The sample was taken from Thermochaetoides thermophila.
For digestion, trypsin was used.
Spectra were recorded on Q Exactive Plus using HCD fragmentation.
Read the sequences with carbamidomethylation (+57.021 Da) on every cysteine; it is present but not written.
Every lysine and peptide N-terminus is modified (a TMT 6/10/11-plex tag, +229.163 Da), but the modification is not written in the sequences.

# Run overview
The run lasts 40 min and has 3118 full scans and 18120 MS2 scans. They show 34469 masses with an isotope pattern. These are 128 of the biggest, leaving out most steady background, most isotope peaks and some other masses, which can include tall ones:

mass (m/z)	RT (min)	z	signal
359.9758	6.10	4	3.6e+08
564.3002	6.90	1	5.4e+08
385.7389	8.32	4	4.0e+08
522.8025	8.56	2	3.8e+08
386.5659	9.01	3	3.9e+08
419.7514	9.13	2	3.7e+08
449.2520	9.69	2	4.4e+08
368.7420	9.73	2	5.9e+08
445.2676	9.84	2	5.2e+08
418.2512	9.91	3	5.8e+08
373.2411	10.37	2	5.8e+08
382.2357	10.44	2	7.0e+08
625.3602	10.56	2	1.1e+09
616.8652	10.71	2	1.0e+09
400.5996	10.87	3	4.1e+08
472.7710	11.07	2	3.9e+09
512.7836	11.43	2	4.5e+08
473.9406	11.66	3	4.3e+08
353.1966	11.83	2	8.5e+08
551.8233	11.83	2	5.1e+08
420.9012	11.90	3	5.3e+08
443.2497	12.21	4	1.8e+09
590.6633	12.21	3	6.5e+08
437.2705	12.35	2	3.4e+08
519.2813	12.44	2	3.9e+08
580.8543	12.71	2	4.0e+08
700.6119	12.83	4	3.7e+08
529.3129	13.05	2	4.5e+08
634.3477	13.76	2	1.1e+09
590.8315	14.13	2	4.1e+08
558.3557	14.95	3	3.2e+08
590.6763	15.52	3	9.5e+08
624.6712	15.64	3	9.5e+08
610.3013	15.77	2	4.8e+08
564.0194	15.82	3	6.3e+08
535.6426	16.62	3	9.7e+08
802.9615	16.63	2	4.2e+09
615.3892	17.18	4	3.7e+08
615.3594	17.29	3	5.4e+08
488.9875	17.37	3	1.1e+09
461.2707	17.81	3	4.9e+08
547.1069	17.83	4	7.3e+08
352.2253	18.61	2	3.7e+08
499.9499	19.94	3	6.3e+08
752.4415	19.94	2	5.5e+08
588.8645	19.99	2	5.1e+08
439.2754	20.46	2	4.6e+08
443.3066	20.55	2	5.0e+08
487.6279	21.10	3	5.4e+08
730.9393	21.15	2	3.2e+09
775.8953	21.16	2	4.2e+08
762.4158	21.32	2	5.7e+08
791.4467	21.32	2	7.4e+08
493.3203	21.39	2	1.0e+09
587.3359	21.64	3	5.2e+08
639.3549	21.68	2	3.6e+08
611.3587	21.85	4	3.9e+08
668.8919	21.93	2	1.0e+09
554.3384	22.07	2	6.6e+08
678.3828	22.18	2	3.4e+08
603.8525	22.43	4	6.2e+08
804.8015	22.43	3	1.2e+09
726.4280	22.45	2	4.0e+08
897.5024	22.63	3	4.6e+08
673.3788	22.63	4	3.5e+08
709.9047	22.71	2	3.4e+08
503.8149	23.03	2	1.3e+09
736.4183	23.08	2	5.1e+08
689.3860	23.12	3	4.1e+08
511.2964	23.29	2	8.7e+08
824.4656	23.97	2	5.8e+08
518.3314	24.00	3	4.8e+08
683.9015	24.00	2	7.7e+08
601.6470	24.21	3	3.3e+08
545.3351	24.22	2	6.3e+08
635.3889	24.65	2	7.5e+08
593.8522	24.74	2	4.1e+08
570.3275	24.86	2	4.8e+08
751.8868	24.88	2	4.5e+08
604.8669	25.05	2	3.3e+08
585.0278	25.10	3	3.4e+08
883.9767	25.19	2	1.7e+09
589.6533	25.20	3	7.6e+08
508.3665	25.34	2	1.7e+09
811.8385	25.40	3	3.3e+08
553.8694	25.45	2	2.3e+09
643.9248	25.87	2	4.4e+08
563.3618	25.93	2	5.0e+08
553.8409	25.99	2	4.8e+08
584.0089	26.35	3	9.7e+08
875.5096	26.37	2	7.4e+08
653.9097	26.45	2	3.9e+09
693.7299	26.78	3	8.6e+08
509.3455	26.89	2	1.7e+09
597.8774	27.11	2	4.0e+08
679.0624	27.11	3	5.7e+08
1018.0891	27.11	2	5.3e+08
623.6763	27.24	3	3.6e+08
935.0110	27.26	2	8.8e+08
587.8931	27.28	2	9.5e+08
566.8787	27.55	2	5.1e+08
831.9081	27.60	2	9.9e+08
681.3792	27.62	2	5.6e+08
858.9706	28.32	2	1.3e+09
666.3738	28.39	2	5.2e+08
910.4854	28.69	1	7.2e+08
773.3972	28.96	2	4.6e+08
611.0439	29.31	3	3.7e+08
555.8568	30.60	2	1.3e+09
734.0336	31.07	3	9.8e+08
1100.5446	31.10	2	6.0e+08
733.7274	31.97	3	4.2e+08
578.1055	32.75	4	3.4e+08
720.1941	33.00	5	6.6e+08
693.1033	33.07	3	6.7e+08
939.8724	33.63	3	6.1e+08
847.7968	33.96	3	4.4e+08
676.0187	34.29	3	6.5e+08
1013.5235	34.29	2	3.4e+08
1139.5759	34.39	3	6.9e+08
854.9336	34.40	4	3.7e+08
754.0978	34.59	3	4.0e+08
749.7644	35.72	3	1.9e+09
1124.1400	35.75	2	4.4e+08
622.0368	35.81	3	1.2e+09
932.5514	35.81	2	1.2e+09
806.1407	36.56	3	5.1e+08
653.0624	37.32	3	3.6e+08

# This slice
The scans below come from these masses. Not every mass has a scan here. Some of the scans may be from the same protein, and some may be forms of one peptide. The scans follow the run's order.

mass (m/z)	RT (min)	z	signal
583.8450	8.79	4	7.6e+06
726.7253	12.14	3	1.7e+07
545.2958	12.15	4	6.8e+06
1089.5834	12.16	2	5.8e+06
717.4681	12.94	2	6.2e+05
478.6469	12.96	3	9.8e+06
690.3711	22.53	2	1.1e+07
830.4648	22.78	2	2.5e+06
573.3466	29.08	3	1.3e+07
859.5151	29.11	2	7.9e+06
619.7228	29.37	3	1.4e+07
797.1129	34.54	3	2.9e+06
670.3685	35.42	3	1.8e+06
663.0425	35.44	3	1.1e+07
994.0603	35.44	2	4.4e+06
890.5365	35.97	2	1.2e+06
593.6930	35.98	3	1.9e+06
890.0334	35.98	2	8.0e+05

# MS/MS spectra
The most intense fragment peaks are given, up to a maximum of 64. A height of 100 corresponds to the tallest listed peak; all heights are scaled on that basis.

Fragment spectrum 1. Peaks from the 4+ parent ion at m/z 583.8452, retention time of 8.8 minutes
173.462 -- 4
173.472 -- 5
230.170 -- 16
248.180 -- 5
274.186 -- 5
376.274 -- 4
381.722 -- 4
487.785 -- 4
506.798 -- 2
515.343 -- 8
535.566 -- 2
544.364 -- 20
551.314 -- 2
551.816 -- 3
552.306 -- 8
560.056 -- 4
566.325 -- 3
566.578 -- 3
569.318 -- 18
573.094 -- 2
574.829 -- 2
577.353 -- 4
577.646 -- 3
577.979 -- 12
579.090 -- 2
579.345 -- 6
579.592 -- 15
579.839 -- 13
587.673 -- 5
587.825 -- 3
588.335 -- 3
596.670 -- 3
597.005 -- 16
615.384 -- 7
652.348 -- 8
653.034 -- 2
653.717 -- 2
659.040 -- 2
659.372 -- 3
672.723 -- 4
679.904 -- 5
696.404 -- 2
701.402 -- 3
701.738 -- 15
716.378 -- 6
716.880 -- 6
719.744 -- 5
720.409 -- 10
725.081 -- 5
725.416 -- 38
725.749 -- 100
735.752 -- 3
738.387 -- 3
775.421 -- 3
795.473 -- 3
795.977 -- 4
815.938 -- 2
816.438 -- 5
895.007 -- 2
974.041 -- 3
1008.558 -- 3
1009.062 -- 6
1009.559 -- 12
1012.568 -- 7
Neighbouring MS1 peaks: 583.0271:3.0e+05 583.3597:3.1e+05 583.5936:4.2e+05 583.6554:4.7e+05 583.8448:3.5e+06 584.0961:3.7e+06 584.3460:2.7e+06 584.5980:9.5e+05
Top hit: SGKNEEAEQKPAK (confident)
Peak assignments: 376.274 is y(1), 544.364 is y(3), 515.343 is y(5)^2+, 615.384 is y(7)^2+, 679.904 is y(8)^2+, 653.717 is y(11)^3+, 672.723 is y(12)^3+, 487.785 is b(5)^2+, 552.306 is b(6)^2+, 587.825 is b(7)^2+, 652.348 is b(8)^2+, 716.378 is b(9)^2+, 895.007 is b(10)^2+, 597.005 is b(10)^3+, 653.034 is b(12)^3+, 579.345 is p-H2O^4+, 579.592 is p-NH3^4+, 230.170 is cleaved tag, 579.839 is p-NH3^4+ iso1, 716.880 is b(9)^2+ iso1

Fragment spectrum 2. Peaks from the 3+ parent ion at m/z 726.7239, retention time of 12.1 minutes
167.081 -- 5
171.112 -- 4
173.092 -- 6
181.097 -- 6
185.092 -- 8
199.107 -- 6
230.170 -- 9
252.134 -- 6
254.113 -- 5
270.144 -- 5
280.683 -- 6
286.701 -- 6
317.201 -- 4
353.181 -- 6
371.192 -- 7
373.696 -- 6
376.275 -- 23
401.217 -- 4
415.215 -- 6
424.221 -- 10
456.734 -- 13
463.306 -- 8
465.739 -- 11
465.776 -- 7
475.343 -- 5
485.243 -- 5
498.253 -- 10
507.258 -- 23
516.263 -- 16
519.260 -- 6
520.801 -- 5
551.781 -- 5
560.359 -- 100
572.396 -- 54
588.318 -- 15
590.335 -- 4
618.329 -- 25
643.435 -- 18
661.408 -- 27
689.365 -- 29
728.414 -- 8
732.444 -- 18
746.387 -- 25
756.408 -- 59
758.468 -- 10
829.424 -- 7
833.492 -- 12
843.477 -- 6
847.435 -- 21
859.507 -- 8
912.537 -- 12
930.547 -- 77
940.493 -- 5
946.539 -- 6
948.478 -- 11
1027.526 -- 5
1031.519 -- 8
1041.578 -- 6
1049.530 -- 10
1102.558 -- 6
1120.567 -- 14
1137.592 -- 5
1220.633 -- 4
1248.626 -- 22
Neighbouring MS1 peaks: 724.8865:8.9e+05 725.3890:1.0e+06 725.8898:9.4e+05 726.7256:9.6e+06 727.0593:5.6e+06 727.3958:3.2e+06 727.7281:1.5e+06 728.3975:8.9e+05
Top hit: DSSVAGTTTAQPTATPSK (confident)
Peak assignments: 376.275 is y(1), 463.306 is y(2), 560.359 is y(3), 280.683 is y(3)^2+, 661.408 is y(4), 732.444 is y(5), 833.492 is y(6), 930.547 is y(7), 465.776 is y(7)^2+, 519.260 is b(3), 618.329 is b(4), 689.365 is b(5), 746.387 is b(6), 847.435 is b(7), 948.478 is b(8), 1049.530 is b(9), 1120.567 is b(10), 1248.626 is b(11), 912.537 is y(7)-H2O, 1041.578 is y(8)-NH3, 520.801 is y(8)-H2O^2+, 829.424 is b(7)-H2O, 1031.519 is b(9)-H2O, 1102.558 is b(10)-H2O, 317.201 is a(1), 590.335 is a(4), 1220.633 is a(11), 167.081 is internal PS-H2O, 171.112 is internal VA, 173.092 is internal TA, 181.097 is internal PT-H2O, 185.092 is internal PS, 199.107 is internal PT, 252.134 is internal PTA-H2O, 270.144 is internal PTA, 371.192 is internal PTAT, 230.170 is cleaved tag

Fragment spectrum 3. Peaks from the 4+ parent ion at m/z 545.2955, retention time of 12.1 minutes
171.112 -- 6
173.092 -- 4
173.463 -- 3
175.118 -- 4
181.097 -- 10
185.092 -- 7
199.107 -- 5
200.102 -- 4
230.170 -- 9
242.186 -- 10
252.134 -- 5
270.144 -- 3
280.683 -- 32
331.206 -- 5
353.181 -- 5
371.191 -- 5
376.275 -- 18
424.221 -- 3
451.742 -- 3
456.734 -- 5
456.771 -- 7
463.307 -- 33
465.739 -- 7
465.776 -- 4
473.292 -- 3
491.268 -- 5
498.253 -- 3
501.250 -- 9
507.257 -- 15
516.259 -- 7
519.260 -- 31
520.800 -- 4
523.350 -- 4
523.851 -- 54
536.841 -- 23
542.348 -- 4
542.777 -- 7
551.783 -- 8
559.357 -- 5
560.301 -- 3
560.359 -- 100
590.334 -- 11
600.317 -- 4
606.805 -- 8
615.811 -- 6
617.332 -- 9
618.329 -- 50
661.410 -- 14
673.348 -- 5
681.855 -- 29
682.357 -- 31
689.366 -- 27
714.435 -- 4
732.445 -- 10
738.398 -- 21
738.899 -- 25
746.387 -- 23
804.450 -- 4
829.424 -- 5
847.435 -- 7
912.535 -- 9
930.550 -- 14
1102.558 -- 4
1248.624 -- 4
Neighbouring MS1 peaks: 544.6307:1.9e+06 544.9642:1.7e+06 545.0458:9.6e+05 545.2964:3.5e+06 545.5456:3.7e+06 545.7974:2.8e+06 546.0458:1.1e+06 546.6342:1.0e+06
The same neutral mass as scan 2, in a different charge state and at about the same time. Shared peaks include scan 2's y(1), y(2), y(3), y(3)^2+, y(4), y(5), y(7) and y(7)^2+.
Top hit: DSSVAGTTTAQPTATPSK (confident)
Peak assignments: 376.275 is y(1), 463.307 is y(2), 560.359 is y(3), 280.683 is y(3)^2+, 661.410 is y(4), 331.206 is y(4)^2+, 732.445 is y(5), 930.550 is y(7), 465.776 is y(7)^2+, 519.260 is b(3), 618.329 is b(4), 689.366 is b(5), 746.387 is b(6), 847.435 is b(7), 1248.624 is b(11), 542.348 is y(3)-H2O, 714.435 is y(5)-H2O, 912.535 is y(7)-H2O, 456.771 is y(7)-H2O^2+, 520.800 is y(8)-H2O^2+, 501.250 is b(3)-H2O, 600.317 is b(4)-H2O, 829.424 is b(7)-H2O, 1102.558 is b(10)-H2O, 491.268 is a(3), 590.334 is a(4), 171.112 is internal VA, 173.092 is internal TA, 181.097 is internal PT-H2O, 185.092 is internal PS, 199.107 is internal PT, 200.102 is internal AQ, 252.134 is internal PTA-H2O, 270.144 is internal PTA, 371.191 is internal PTAT, 230.170 is cleaved tag

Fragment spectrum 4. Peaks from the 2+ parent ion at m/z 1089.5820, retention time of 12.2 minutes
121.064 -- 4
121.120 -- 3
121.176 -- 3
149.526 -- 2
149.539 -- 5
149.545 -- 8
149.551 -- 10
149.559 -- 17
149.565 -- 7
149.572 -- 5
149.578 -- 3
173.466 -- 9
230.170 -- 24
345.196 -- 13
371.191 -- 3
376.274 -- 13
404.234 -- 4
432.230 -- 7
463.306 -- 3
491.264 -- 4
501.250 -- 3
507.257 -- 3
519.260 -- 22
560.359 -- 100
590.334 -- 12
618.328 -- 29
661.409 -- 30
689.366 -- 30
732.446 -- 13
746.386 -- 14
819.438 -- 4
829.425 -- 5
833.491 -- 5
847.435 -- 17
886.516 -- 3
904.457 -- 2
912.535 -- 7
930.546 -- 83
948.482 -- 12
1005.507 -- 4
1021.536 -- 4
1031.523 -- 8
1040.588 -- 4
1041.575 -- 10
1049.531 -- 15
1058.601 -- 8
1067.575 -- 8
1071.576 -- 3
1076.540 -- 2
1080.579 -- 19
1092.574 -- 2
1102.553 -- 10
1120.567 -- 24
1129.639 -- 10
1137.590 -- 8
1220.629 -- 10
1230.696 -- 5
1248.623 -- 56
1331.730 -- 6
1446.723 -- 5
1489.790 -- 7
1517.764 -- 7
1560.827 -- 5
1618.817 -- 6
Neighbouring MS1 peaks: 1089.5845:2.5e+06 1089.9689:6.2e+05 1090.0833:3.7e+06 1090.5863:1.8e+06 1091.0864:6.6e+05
Same neutral mass as scan 2, at another charge and at about the same time. Recurring here: that scan's b(11), y(1), y(2), y(3), y(4), y(5), y(6) and y(7).
Top hit: DSSVAGTTTAQPTATPSK (confident)
Peak assignments: 376.274 is y(1), 463.306 is y(2), 560.359 is y(3), 661.409 is y(4), 732.446 is y(5), 833.491 is y(6), 930.546 is y(7), 1058.601 is y(8), 1129.639 is y(9), 1230.696 is y(10), 1331.730 is y(11), 1489.790 is y(13), 1560.827 is y(14), 345.196 is b(1), 432.230 is b(2), 519.260 is b(3), 618.328 is b(4), 689.366 is b(5), 746.386 is b(6), 847.435 is b(7), 948.482 is b(8), 1049.531 is b(9), 1120.567 is b(10), 1248.623 is b(11), 1446.723 is b(13), 1517.764 is b(14), 1618.817 is b(15), 912.535 is y(7)-H2O, 1040.588 is y(8)-H2O, 1041.575 is y(8)-NH3, 501.250 is b(3)-H2O, 829.425 is b(7)-H2O, 1031.523 is b(9)-H2O, 1102.553 is b(10)-H2O, 404.234 is a(2), 491.264 is a(3), 590.334 is a(4), 819.438 is a(7), 1021.536 is a(9), 1092.574 is a(10), 1220.629 is a(11), 1080.579 is p-H2O^2+, 371.191 is internal PTAT, 230.170 is cleaved tag

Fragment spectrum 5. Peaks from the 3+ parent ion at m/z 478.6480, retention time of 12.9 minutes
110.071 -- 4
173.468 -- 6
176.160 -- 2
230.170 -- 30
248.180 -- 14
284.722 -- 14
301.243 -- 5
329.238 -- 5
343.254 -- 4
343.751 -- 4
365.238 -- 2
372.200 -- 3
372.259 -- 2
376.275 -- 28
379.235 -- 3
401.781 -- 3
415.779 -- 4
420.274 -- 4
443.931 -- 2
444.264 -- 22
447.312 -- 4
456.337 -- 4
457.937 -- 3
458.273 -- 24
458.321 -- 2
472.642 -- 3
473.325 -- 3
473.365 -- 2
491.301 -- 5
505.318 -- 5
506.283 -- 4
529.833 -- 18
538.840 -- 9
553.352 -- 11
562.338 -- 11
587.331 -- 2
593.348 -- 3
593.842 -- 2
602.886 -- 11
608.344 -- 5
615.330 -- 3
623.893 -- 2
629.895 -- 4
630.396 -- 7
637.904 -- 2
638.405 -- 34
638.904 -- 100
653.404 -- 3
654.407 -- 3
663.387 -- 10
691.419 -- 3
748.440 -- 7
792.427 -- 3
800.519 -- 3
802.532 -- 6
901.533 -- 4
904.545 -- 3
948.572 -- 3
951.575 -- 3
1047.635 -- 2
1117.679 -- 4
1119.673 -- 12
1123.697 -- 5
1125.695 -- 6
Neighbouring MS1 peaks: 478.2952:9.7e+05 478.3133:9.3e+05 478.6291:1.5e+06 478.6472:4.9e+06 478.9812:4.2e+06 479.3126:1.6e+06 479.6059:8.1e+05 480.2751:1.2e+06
Top hit: VKGSLDK (confident)
Peak assignments: 376.275 is y(1), 491.301 is y(2), 691.419 is y(4), 748.440 is y(5), 553.352 is y(6)^2+, 329.238 is b(1), 343.751 is b(2)^2+, 372.259 is b(3)^2+, 415.779 is b(4)^2+, 529.833 is b(6)^2+, 301.243 is a(1), 472.642 is p-H2O^3+, 230.170 is cleaved tag

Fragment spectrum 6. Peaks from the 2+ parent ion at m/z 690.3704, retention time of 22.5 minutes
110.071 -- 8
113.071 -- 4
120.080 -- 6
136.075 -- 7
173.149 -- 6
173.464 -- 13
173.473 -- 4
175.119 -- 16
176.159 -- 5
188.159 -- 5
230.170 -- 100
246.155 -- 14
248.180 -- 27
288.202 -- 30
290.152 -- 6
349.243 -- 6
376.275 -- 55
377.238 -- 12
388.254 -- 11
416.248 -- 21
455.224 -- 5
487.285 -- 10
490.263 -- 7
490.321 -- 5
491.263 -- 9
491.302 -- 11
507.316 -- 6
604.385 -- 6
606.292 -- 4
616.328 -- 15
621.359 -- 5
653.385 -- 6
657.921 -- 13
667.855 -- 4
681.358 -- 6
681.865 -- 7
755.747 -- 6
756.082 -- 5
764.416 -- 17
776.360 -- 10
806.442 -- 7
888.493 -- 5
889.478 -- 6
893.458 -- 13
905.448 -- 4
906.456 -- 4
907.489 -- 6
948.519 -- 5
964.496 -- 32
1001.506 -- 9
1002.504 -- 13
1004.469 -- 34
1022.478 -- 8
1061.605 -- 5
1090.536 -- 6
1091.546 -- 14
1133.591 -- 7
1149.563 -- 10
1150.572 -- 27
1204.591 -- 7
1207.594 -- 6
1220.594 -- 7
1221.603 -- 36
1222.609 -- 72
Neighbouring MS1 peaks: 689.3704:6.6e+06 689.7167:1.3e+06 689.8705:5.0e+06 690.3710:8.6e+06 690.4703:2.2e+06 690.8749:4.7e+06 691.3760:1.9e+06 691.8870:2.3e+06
Top hit: WAECLDK (confident)
Peak assignments: 376.275 is y(1), 491.302 is y(2), 604.385 is y(3), 764.416 is y(4), 893.458 is y(5), 964.496 is y(6), 416.248 is b(1), 487.285 is b(2), 616.328 is b(3), 776.360 is b(4), 1004.469 is b(6), 388.254 is a(1), 681.865 is p-NH3^2+, 230.170 is cleaved tag

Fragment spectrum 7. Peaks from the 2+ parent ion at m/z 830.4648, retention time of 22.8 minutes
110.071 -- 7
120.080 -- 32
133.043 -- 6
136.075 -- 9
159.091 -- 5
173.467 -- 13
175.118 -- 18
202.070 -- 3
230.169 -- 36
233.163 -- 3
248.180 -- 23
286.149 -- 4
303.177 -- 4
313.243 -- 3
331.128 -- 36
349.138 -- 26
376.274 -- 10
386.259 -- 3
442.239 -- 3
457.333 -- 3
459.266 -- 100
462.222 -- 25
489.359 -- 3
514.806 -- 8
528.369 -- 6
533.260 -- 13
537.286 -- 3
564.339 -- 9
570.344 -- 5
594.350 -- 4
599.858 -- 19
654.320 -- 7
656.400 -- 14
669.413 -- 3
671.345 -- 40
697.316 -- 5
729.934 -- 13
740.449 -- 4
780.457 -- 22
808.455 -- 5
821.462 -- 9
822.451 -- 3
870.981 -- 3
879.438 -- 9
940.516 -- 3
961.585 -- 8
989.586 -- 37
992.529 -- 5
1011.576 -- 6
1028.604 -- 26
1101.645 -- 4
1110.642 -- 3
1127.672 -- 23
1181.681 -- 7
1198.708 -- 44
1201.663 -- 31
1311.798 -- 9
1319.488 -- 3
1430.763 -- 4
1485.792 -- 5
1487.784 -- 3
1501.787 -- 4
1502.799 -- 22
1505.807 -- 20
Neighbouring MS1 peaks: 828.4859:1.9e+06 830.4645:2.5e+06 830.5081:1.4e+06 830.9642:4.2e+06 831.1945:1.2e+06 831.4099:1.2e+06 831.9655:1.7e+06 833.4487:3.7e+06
Top hit: unassigned

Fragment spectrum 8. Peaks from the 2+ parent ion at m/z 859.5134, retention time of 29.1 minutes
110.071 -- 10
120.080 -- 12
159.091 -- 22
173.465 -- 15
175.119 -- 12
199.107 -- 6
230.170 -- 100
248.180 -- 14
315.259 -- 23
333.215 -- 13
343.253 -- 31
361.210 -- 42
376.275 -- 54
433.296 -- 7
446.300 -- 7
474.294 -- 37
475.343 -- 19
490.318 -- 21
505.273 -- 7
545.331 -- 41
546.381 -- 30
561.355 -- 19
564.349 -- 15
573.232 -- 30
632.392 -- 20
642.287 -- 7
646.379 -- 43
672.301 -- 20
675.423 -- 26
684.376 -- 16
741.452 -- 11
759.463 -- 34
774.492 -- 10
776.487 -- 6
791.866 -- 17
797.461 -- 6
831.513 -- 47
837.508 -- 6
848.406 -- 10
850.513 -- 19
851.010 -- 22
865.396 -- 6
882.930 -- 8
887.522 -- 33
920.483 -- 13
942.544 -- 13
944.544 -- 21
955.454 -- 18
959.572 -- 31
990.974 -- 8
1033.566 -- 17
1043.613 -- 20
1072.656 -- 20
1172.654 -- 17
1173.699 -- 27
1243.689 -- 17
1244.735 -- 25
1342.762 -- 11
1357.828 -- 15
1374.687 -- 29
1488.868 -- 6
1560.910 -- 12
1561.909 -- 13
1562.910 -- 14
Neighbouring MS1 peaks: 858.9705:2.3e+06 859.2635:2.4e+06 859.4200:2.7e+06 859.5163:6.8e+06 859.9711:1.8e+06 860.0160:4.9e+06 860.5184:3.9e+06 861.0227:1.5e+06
Top hit: MLATLQGVEAVK (confident)
Peak assignments: 376.275 is y(1), 475.343 is y(2), 546.381 is y(3), 675.423 is y(4), 774.492 is y(5), 831.513 is y(6), 959.572 is y(7), 1072.656 is y(8), 1173.699 is y(9), 1244.735 is y(10), 1357.828 is y(11), 361.210 is b(1), 474.294 is b(2), 545.331 is b(3), 646.379 is b(4), 759.463 is b(5), 887.522 is b(6), 944.544 is b(7), 1043.613 is b(8), 1172.654 is b(9), 1243.689 is b(10), 1342.762 is b(11), 942.544 is y(7)-NH3, 741.452 is b(5)-H2O, 333.215 is a(1), 446.300 is a(2), 850.513 is p-H2O^2+, 851.010 is p-NH3^2+, 230.170 is cleaved tag
Likely also present: IPEDIPSGDYLLR, charge 2, m/z 858.97; its peaks: 175.119 is y(1), 564.349 is y(4), 684.376 is b(4), 797.461 is b(5), 920.483 is y(8), 1033.566 is y(9), 1374.687 is y(12)

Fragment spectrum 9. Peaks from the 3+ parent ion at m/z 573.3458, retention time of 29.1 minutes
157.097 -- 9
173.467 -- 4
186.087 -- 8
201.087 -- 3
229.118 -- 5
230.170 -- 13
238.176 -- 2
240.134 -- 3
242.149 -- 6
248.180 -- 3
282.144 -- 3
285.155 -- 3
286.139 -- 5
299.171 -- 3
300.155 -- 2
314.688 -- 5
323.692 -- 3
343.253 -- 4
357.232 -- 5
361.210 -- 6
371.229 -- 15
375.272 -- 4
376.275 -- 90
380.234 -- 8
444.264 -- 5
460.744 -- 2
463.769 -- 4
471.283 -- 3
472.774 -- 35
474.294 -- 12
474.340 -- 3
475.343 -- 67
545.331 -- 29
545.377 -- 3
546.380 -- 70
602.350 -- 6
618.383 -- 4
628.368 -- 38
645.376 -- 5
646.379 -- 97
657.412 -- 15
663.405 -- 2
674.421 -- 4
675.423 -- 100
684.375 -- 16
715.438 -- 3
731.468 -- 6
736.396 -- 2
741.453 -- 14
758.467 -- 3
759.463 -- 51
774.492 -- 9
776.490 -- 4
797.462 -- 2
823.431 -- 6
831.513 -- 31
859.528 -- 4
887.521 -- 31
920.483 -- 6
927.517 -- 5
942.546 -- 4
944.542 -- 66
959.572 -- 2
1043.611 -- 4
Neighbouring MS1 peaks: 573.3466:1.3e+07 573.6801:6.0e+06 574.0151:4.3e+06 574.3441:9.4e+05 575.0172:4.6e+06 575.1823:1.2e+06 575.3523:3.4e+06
The same neutral mass as scan 8, in a different charge state and at about the same time. The peaks in common include that scan's b(8), y(1), y(2), y(3), y(4), y(5), y(6) and y(7).
Top hit: MLATLQGVEAVK (confident)
Peak assignments: 376.275 is y(1), 475.343 is y(2), 238.176 is y(2)^2+, 546.380 is y(3), 675.423 is y(4), 774.492 is y(5), 831.513 is y(6), 959.572 is y(7), 361.210 is b(1), 474.294 is b(2), 545.331 is b(3), 646.379 is b(4), 759.463 is b(5), 887.521 is b(6), 944.542 is b(7), 1043.611 is b(8), 657.412 is y(4)-H2O, 942.546 is y(7)-NH3, 471.283 is y(7)-H2O^2+, 628.368 is b(4)-H2O, 741.453 is b(5)-H2O, 927.517 is b(7)-NH3, 618.383 is a(4), 731.468 is a(5), 859.528 is a(6), 157.097 is internal GV, 186.087 is internal QG, 201.087 is internal EA, 229.118 is internal VE, 242.149 is internal LQ, 282.144 is internal VEA-H2O, 285.155 is internal QGV, 286.139 is internal GVE, 299.171 is internal LQG, 300.155 is internal VEA, 230.170 is cleaved tag
Likely also present: IPEDIPSGDYLLR, charge 3, m/z 572.98; its peaks: 684.375 is b(4), 736.396 is y(6), 797.462 is b(5), 823.431 is y(7), 920.483 is y(8)

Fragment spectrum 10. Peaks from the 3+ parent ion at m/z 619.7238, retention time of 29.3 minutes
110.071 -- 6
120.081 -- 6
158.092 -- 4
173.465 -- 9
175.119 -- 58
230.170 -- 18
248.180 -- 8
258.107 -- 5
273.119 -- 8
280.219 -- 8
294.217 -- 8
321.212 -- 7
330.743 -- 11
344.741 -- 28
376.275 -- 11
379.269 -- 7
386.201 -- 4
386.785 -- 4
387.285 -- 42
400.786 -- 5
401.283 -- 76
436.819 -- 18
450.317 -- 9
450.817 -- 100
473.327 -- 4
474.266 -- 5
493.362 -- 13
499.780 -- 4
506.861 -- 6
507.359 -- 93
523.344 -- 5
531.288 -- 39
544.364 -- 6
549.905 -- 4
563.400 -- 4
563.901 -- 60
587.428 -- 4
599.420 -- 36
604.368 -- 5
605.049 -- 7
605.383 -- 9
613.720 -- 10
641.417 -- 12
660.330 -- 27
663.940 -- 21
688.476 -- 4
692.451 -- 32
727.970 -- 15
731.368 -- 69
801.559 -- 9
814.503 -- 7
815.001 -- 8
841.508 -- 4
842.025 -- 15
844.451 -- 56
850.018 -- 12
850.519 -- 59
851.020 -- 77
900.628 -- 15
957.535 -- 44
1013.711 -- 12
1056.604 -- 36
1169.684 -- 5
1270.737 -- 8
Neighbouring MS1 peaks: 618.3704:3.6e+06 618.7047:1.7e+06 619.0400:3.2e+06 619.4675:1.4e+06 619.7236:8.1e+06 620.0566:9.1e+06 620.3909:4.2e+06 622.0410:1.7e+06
Top hit: KTIVIIAEGALDR (confident)
Peak assignments: 175.119 is y(1), 474.266 is y(4), 531.288 is y(5), 660.330 is y(6), 731.368 is y(7), 844.451 is y(8), 957.535 is y(9), 1056.604 is y(10), 1169.684 is y(11), 1270.737 is y(12), 587.428 is b(1), 294.217 is b(1)^2+, 688.476 is b(2), 344.741 is b(2)^2+, 801.559 is b(3), 401.283 is b(3)^2+, 900.628 is b(4), 450.817 is b(4)^2+, 1013.711 is b(5), 507.359 is b(5)^2+, 563.901 is b(6)^2+, 599.420 is b(7)^2+, 663.940 is b(8)^2+, 692.451 is b(9)^2+, 727.970 is b(10)^2+, 842.025 is b(12)^2+, 158.092 is y(1)-NH3, 273.119 is y(2)-NH3, 386.201 is y(3)-NH3, 613.720 is p-H2O^3+, 258.107 is internal AEG, 230.170 is cleaved tag

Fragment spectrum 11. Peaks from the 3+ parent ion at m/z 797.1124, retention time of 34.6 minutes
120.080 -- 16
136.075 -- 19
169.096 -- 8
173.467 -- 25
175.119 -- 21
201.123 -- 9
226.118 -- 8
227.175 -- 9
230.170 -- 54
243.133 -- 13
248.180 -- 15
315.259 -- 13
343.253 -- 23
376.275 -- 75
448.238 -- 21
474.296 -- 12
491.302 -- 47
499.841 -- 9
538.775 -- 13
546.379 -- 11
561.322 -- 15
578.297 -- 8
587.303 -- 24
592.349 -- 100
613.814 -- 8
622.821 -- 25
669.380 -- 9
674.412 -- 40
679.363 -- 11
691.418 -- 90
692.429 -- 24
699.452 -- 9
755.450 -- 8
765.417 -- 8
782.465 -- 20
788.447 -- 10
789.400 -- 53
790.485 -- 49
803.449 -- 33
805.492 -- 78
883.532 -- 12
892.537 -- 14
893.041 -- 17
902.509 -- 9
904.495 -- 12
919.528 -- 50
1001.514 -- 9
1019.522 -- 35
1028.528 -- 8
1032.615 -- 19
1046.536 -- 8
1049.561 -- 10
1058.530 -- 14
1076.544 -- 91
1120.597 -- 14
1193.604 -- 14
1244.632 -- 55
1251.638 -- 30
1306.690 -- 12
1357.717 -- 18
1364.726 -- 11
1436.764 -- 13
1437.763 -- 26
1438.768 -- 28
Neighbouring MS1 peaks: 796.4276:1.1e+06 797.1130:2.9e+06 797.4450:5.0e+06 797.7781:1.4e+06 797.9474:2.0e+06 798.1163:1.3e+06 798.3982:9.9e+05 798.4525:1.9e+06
Top hit: not identified

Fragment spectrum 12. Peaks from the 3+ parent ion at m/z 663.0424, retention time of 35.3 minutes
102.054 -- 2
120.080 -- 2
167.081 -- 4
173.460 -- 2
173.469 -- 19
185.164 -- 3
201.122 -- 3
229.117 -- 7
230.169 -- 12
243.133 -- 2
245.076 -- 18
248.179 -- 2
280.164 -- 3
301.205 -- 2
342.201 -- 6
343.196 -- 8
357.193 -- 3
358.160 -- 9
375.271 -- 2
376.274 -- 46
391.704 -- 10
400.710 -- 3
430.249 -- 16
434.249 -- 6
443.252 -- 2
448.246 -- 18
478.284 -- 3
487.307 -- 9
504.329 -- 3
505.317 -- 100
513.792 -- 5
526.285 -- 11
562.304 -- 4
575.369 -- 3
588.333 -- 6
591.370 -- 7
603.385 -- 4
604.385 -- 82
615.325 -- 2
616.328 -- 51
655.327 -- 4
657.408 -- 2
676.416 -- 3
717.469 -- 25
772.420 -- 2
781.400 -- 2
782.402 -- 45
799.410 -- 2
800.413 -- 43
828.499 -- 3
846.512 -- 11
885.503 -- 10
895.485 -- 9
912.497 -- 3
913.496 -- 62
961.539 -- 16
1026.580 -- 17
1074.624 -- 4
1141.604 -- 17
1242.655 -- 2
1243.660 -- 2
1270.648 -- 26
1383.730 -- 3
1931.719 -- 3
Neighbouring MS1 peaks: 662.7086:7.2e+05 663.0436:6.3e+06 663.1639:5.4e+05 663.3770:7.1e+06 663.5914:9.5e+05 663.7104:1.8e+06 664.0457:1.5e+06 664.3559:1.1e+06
Top hit: AEWPSLLDELVEK (confident)
Peak assignments: 376.274 is y(1), 505.317 is y(2), 604.385 is y(3), 717.469 is y(4), 846.512 is y(5), 961.539 is y(6), 1074.624 is y(7), 301.205 is b(1), 430.249 is b(2), 616.328 is b(3), 800.413 is b(5), 913.496 is b(6), 1026.580 is b(7), 1141.604 is b(8), 1270.648 is b(9), 1383.730 is b(10), 487.307 is y(2)-H2O, 828.499 is y(5)-H2O, 782.402 is b(5)-H2O, 895.485 is b(6)-H2O, 588.333 is a(3), 772.420 is a(5), 885.503 is a(6), 1242.655 is a(9), 201.122 is internal SL, 229.117 is internal LD, 243.133 is internal EL, 245.076 is internal DE, 342.201 is internal LLD, 358.160 is internal LDE, 526.285 is internal PSLLD, 655.327 is internal PSLLDE, 102.054 is immonium E, 230.169 is cleaved tag, 1243.660 is a(9) iso1

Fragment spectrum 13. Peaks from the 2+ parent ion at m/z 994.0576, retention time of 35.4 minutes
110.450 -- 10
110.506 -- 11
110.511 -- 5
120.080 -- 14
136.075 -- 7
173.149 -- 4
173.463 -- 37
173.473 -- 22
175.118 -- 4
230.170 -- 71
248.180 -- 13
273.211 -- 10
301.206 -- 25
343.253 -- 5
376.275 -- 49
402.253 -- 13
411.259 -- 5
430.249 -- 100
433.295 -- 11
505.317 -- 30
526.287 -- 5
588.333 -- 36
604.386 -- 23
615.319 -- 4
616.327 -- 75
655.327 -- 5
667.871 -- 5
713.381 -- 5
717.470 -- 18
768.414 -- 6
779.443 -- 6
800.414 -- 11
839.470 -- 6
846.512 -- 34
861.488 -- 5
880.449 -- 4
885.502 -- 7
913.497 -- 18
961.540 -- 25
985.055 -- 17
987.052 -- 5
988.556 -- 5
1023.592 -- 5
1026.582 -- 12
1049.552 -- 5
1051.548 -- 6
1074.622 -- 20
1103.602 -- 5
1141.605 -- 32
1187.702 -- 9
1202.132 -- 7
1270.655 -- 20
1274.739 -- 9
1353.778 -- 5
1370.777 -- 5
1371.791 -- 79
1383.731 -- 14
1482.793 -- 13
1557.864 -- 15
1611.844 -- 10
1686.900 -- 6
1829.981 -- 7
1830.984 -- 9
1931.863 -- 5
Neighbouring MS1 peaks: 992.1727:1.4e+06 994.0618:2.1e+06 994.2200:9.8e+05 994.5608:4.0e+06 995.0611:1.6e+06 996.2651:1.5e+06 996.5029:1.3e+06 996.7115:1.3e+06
Same neutral mass as scan 12, at another charge and at about the same time. Recurring here: scan 12's b(10), y(1), y(2), y(3), y(4), y(5), y(6) and y(7).
Top hit: AEWPSLLDELVEK (confident)
Peak assignments: 376.275 is y(1), 505.317 is y(2), 604.386 is y(3), 717.470 is y(4), 846.512 is y(5), 961.540 is y(6), 1074.622 is y(7), 1187.702 is y(8), 1274.739 is y(9), 1371.791 is y(10), 1557.864 is y(11), 779.443 is y(11)^2+, 1686.900 is y(12), 301.206 is b(1), 430.249 is b(2), 616.327 is b(3), 713.381 is b(4), 800.414 is b(5), 913.497 is b(6), 1026.582 is b(7), 1141.605 is b(8), 1270.655 is b(9), 1383.731 is b(10), 1482.793 is b(11), 1611.844 is b(12), 1353.778 is y(10)-H2O, 273.211 is a(1), 402.253 is a(2), 588.333 is a(3), 885.502 is a(6), 985.055 is p-H2O^2+, 411.259 is internal PSLL, 526.287 is internal PSLLD, 655.327 is internal PSLLDE, 230.170 is cleaved tag

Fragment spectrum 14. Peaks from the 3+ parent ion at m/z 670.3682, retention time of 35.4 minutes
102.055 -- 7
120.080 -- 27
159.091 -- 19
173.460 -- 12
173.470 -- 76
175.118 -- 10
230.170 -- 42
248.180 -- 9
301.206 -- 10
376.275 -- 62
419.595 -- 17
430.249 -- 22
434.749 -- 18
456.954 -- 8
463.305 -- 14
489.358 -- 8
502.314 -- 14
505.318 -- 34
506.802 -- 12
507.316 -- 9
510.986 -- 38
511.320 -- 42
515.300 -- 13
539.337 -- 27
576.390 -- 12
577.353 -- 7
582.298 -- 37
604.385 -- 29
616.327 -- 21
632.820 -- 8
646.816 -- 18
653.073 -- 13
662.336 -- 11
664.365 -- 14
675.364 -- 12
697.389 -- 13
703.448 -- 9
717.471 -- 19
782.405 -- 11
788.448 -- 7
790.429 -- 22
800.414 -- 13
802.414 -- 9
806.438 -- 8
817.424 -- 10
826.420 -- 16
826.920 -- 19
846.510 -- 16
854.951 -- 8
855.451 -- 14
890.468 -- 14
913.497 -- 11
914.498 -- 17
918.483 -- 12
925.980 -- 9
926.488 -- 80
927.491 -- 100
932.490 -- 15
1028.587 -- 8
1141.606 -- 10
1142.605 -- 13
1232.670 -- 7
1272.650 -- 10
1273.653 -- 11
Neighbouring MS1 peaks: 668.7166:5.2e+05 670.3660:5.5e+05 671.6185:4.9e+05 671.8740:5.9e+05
Compared with scan 12, the neutral mass is about 21.98 Da heavier. The peaks in common include scan 12's b(3), b(5), b(6), y(1), y(2), y(3), y(4) and y(5).
Top hit: AEWPSLLDELVEK plus a sodium ion in place of a proton (+21.982 Da), site not determined (probable)
Peak assignments: 376.275 is y(1), 505.318 is y(2), 604.385 is y(3), 717.471 is y(4), 846.510 is y(5), 697.389 is y(10)^2+, 790.429 is y(11)^2+, 854.951 is y(12)^2+, 301.206 is b(1), 430.249 is b(2), 616.327 is b(3), 800.414 is b(5), 913.497 is b(6), 782.405 is b(5)-H2O, 664.365 is p-H2O^3+, 102.055 is immonium E, 159.091 is immonium W, 230.170 is cleaved tag, 855.451 is y(12)^2+ iso1

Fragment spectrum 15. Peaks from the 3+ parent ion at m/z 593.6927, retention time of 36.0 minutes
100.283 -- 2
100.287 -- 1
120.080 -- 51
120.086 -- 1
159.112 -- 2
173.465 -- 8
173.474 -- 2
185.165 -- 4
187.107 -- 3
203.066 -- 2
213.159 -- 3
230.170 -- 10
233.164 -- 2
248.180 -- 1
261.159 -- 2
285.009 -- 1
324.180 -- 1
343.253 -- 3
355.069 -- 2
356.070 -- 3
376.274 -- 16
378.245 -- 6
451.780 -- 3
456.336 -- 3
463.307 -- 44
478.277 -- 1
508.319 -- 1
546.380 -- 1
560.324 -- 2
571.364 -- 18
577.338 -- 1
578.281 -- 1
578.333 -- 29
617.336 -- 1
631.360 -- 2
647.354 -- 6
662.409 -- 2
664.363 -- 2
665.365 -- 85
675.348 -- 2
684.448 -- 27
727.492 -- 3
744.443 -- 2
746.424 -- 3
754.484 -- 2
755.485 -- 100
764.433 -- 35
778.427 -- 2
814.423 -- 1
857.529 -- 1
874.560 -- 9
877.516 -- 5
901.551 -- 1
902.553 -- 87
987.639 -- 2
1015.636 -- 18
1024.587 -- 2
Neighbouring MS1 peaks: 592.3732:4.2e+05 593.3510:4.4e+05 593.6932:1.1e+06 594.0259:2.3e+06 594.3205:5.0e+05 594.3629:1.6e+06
Top hit: LIDLAFLVSDSK (confident)
Peak assignments: 376.274 is y(1), 463.307 is y(2), 578.333 is y(3), 665.365 is y(4), 764.433 is y(5), 877.516 is y(6), 1024.587 is y(7), 343.253 is b(1), 456.336 is b(2), 571.364 is b(3), 684.448 is b(4), 755.485 is b(5), 902.553 is b(6), 1015.636 is b(7), 560.324 is y(3)-H2O, 647.354 is y(4)-H2O, 324.180 is y(4)-H2O^2+, 746.424 is y(5)-H2O, 727.492 is a(5), 874.560 is a(6), 987.639 is a(7), 159.112 is internal VS-CO, 185.165 is internal LV-CO, 187.107 is internal VS, 203.066 is internal SD, 213.159 is internal LV, 233.164 is internal FL-CO, 261.159 is internal FL, 120.080 is immonium F, 230.170 is cleaved tag

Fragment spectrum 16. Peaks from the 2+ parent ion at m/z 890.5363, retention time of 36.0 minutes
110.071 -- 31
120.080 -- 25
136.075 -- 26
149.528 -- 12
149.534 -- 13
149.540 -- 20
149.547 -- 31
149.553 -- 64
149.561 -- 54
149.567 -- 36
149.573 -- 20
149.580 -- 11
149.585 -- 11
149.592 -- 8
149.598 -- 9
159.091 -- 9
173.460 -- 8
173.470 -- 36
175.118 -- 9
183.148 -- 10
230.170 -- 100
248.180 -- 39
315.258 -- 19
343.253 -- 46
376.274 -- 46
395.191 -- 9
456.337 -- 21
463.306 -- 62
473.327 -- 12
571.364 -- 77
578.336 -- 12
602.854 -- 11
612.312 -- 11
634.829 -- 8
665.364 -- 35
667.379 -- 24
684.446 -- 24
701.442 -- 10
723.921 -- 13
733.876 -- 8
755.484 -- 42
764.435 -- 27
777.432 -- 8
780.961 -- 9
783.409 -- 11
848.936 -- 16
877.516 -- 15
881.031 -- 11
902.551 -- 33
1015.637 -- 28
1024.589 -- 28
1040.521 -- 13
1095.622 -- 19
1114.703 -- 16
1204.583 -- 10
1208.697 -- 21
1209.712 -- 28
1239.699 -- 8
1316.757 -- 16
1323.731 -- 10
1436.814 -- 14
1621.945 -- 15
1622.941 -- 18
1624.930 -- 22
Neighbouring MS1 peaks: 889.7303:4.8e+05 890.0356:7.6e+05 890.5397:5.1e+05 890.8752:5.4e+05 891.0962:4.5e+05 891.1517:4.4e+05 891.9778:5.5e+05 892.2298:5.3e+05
Top hit: LIDLAFLVSDSK selected as M+1 (confident)
Peak assignments: 376.274 is y(1), 463.306 is y(2), 578.336 is y(3), 665.364 is y(4), 764.435 is y(5), 877.516 is y(6), 1024.589 is y(7), 1095.622 is y(8), 1208.697 is y(9), 1323.731 is y(10), 1436.814 is y(11), 343.253 is b(1), 456.337 is b(2), 571.364 is b(3), 684.446 is b(4), 755.484 is b(5), 902.551 is b(6), 1015.637 is b(7), 1114.703 is b(8), 1316.757 is b(10), 315.258 is a(1), 881.031 is p-H2O^2+, 120.080 is immonium F, 230.170 is cleaved tag

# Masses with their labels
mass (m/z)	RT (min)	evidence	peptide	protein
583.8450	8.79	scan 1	SGKNEEAEQKPAK	Peptidyl-prolyl cis-trans isomerase (G0SHH8)
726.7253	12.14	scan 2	DSSVAGTTTAQPTATPSK	NIC96
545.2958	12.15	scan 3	DSSVAGTTTAQPTATPSK	NIC96
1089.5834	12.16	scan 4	DSSVAGTTTAQPTATPSK	NIC96
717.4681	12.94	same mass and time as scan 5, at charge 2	VKGSLDK	Peptidyl-prolyl cis-trans isomerase (G0SHH8)
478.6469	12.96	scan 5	VKGSLDK	Peptidyl-prolyl cis-trans isomerase (G0SHH8)
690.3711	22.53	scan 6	WAECLDK	NIC96
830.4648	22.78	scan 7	not assigned	-
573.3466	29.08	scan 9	MLATLQGVEAVK	ATP-dependent 6-phosphofructokinase (G0S1R4)
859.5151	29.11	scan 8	MLATLQGVEAVK	ATP-dependent 6-phosphofructokinase (G0S1R4)
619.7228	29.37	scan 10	KTIVIIAEGALDR	ATP-dependent 6-phosphofructokinase (G0S1R4)
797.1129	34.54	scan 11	not assigned	-
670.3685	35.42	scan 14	AEWPSLLDELVEK + a sodium ion in place of a proton (+21.982 Da) (site open)	ATP-dependent 6-phosphofructokinase (G0S1R4)
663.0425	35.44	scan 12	AEWPSLLDELVEK	ATP-dependent 6-phosphofructokinase (G0S1R4)
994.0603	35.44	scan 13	AEWPSLLDELVEK	ATP-dependent 6-phosphofructokinase (G0S1R4)
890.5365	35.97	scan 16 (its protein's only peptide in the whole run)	LIDLAFLVSDSK selected as M+1	Mannan polymerase II complex ANP1 subunit-like protein (G0S628) (rests on one peptide)
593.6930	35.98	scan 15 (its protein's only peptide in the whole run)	LIDLAFLVSDSK	Mannan polymerase II complex ANP1 subunit-like protein (G0S628) (rests on one peptide)
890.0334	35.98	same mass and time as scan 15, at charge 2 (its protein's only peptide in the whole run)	LIDLAFLVSDSK	Mannan polymerase II complex ANP1 subunit-like protein (G0S628) (rests on one peptide)

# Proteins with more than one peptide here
- Scans 1 and 5: 2 peptides of Peptidyl-prolyl cis-trans isomerase (CTHT_0070070, G0SHH8, Chaetomium thermophilum). These scans cover residues 21-33 and 88-94 of its 131 residues.
- Scans 2, 3, 4 and 6: 2 peptides of Nucleoporin NIC96 (NIC96, G0S024, Chaetomium thermophilum). These scans cover residues 304-321 and 1001-1007 of its 1112 residues.
- Scans 8, 9, 10, 12, 13 and 14: 3 peptides of ATP-dependent 6-phosphofructokinase (CTHT_0014530, G0S1R4, Chaetomium thermophilum). These scans cover residues 270-282, 397-409 and 453-464 of its 936 residues.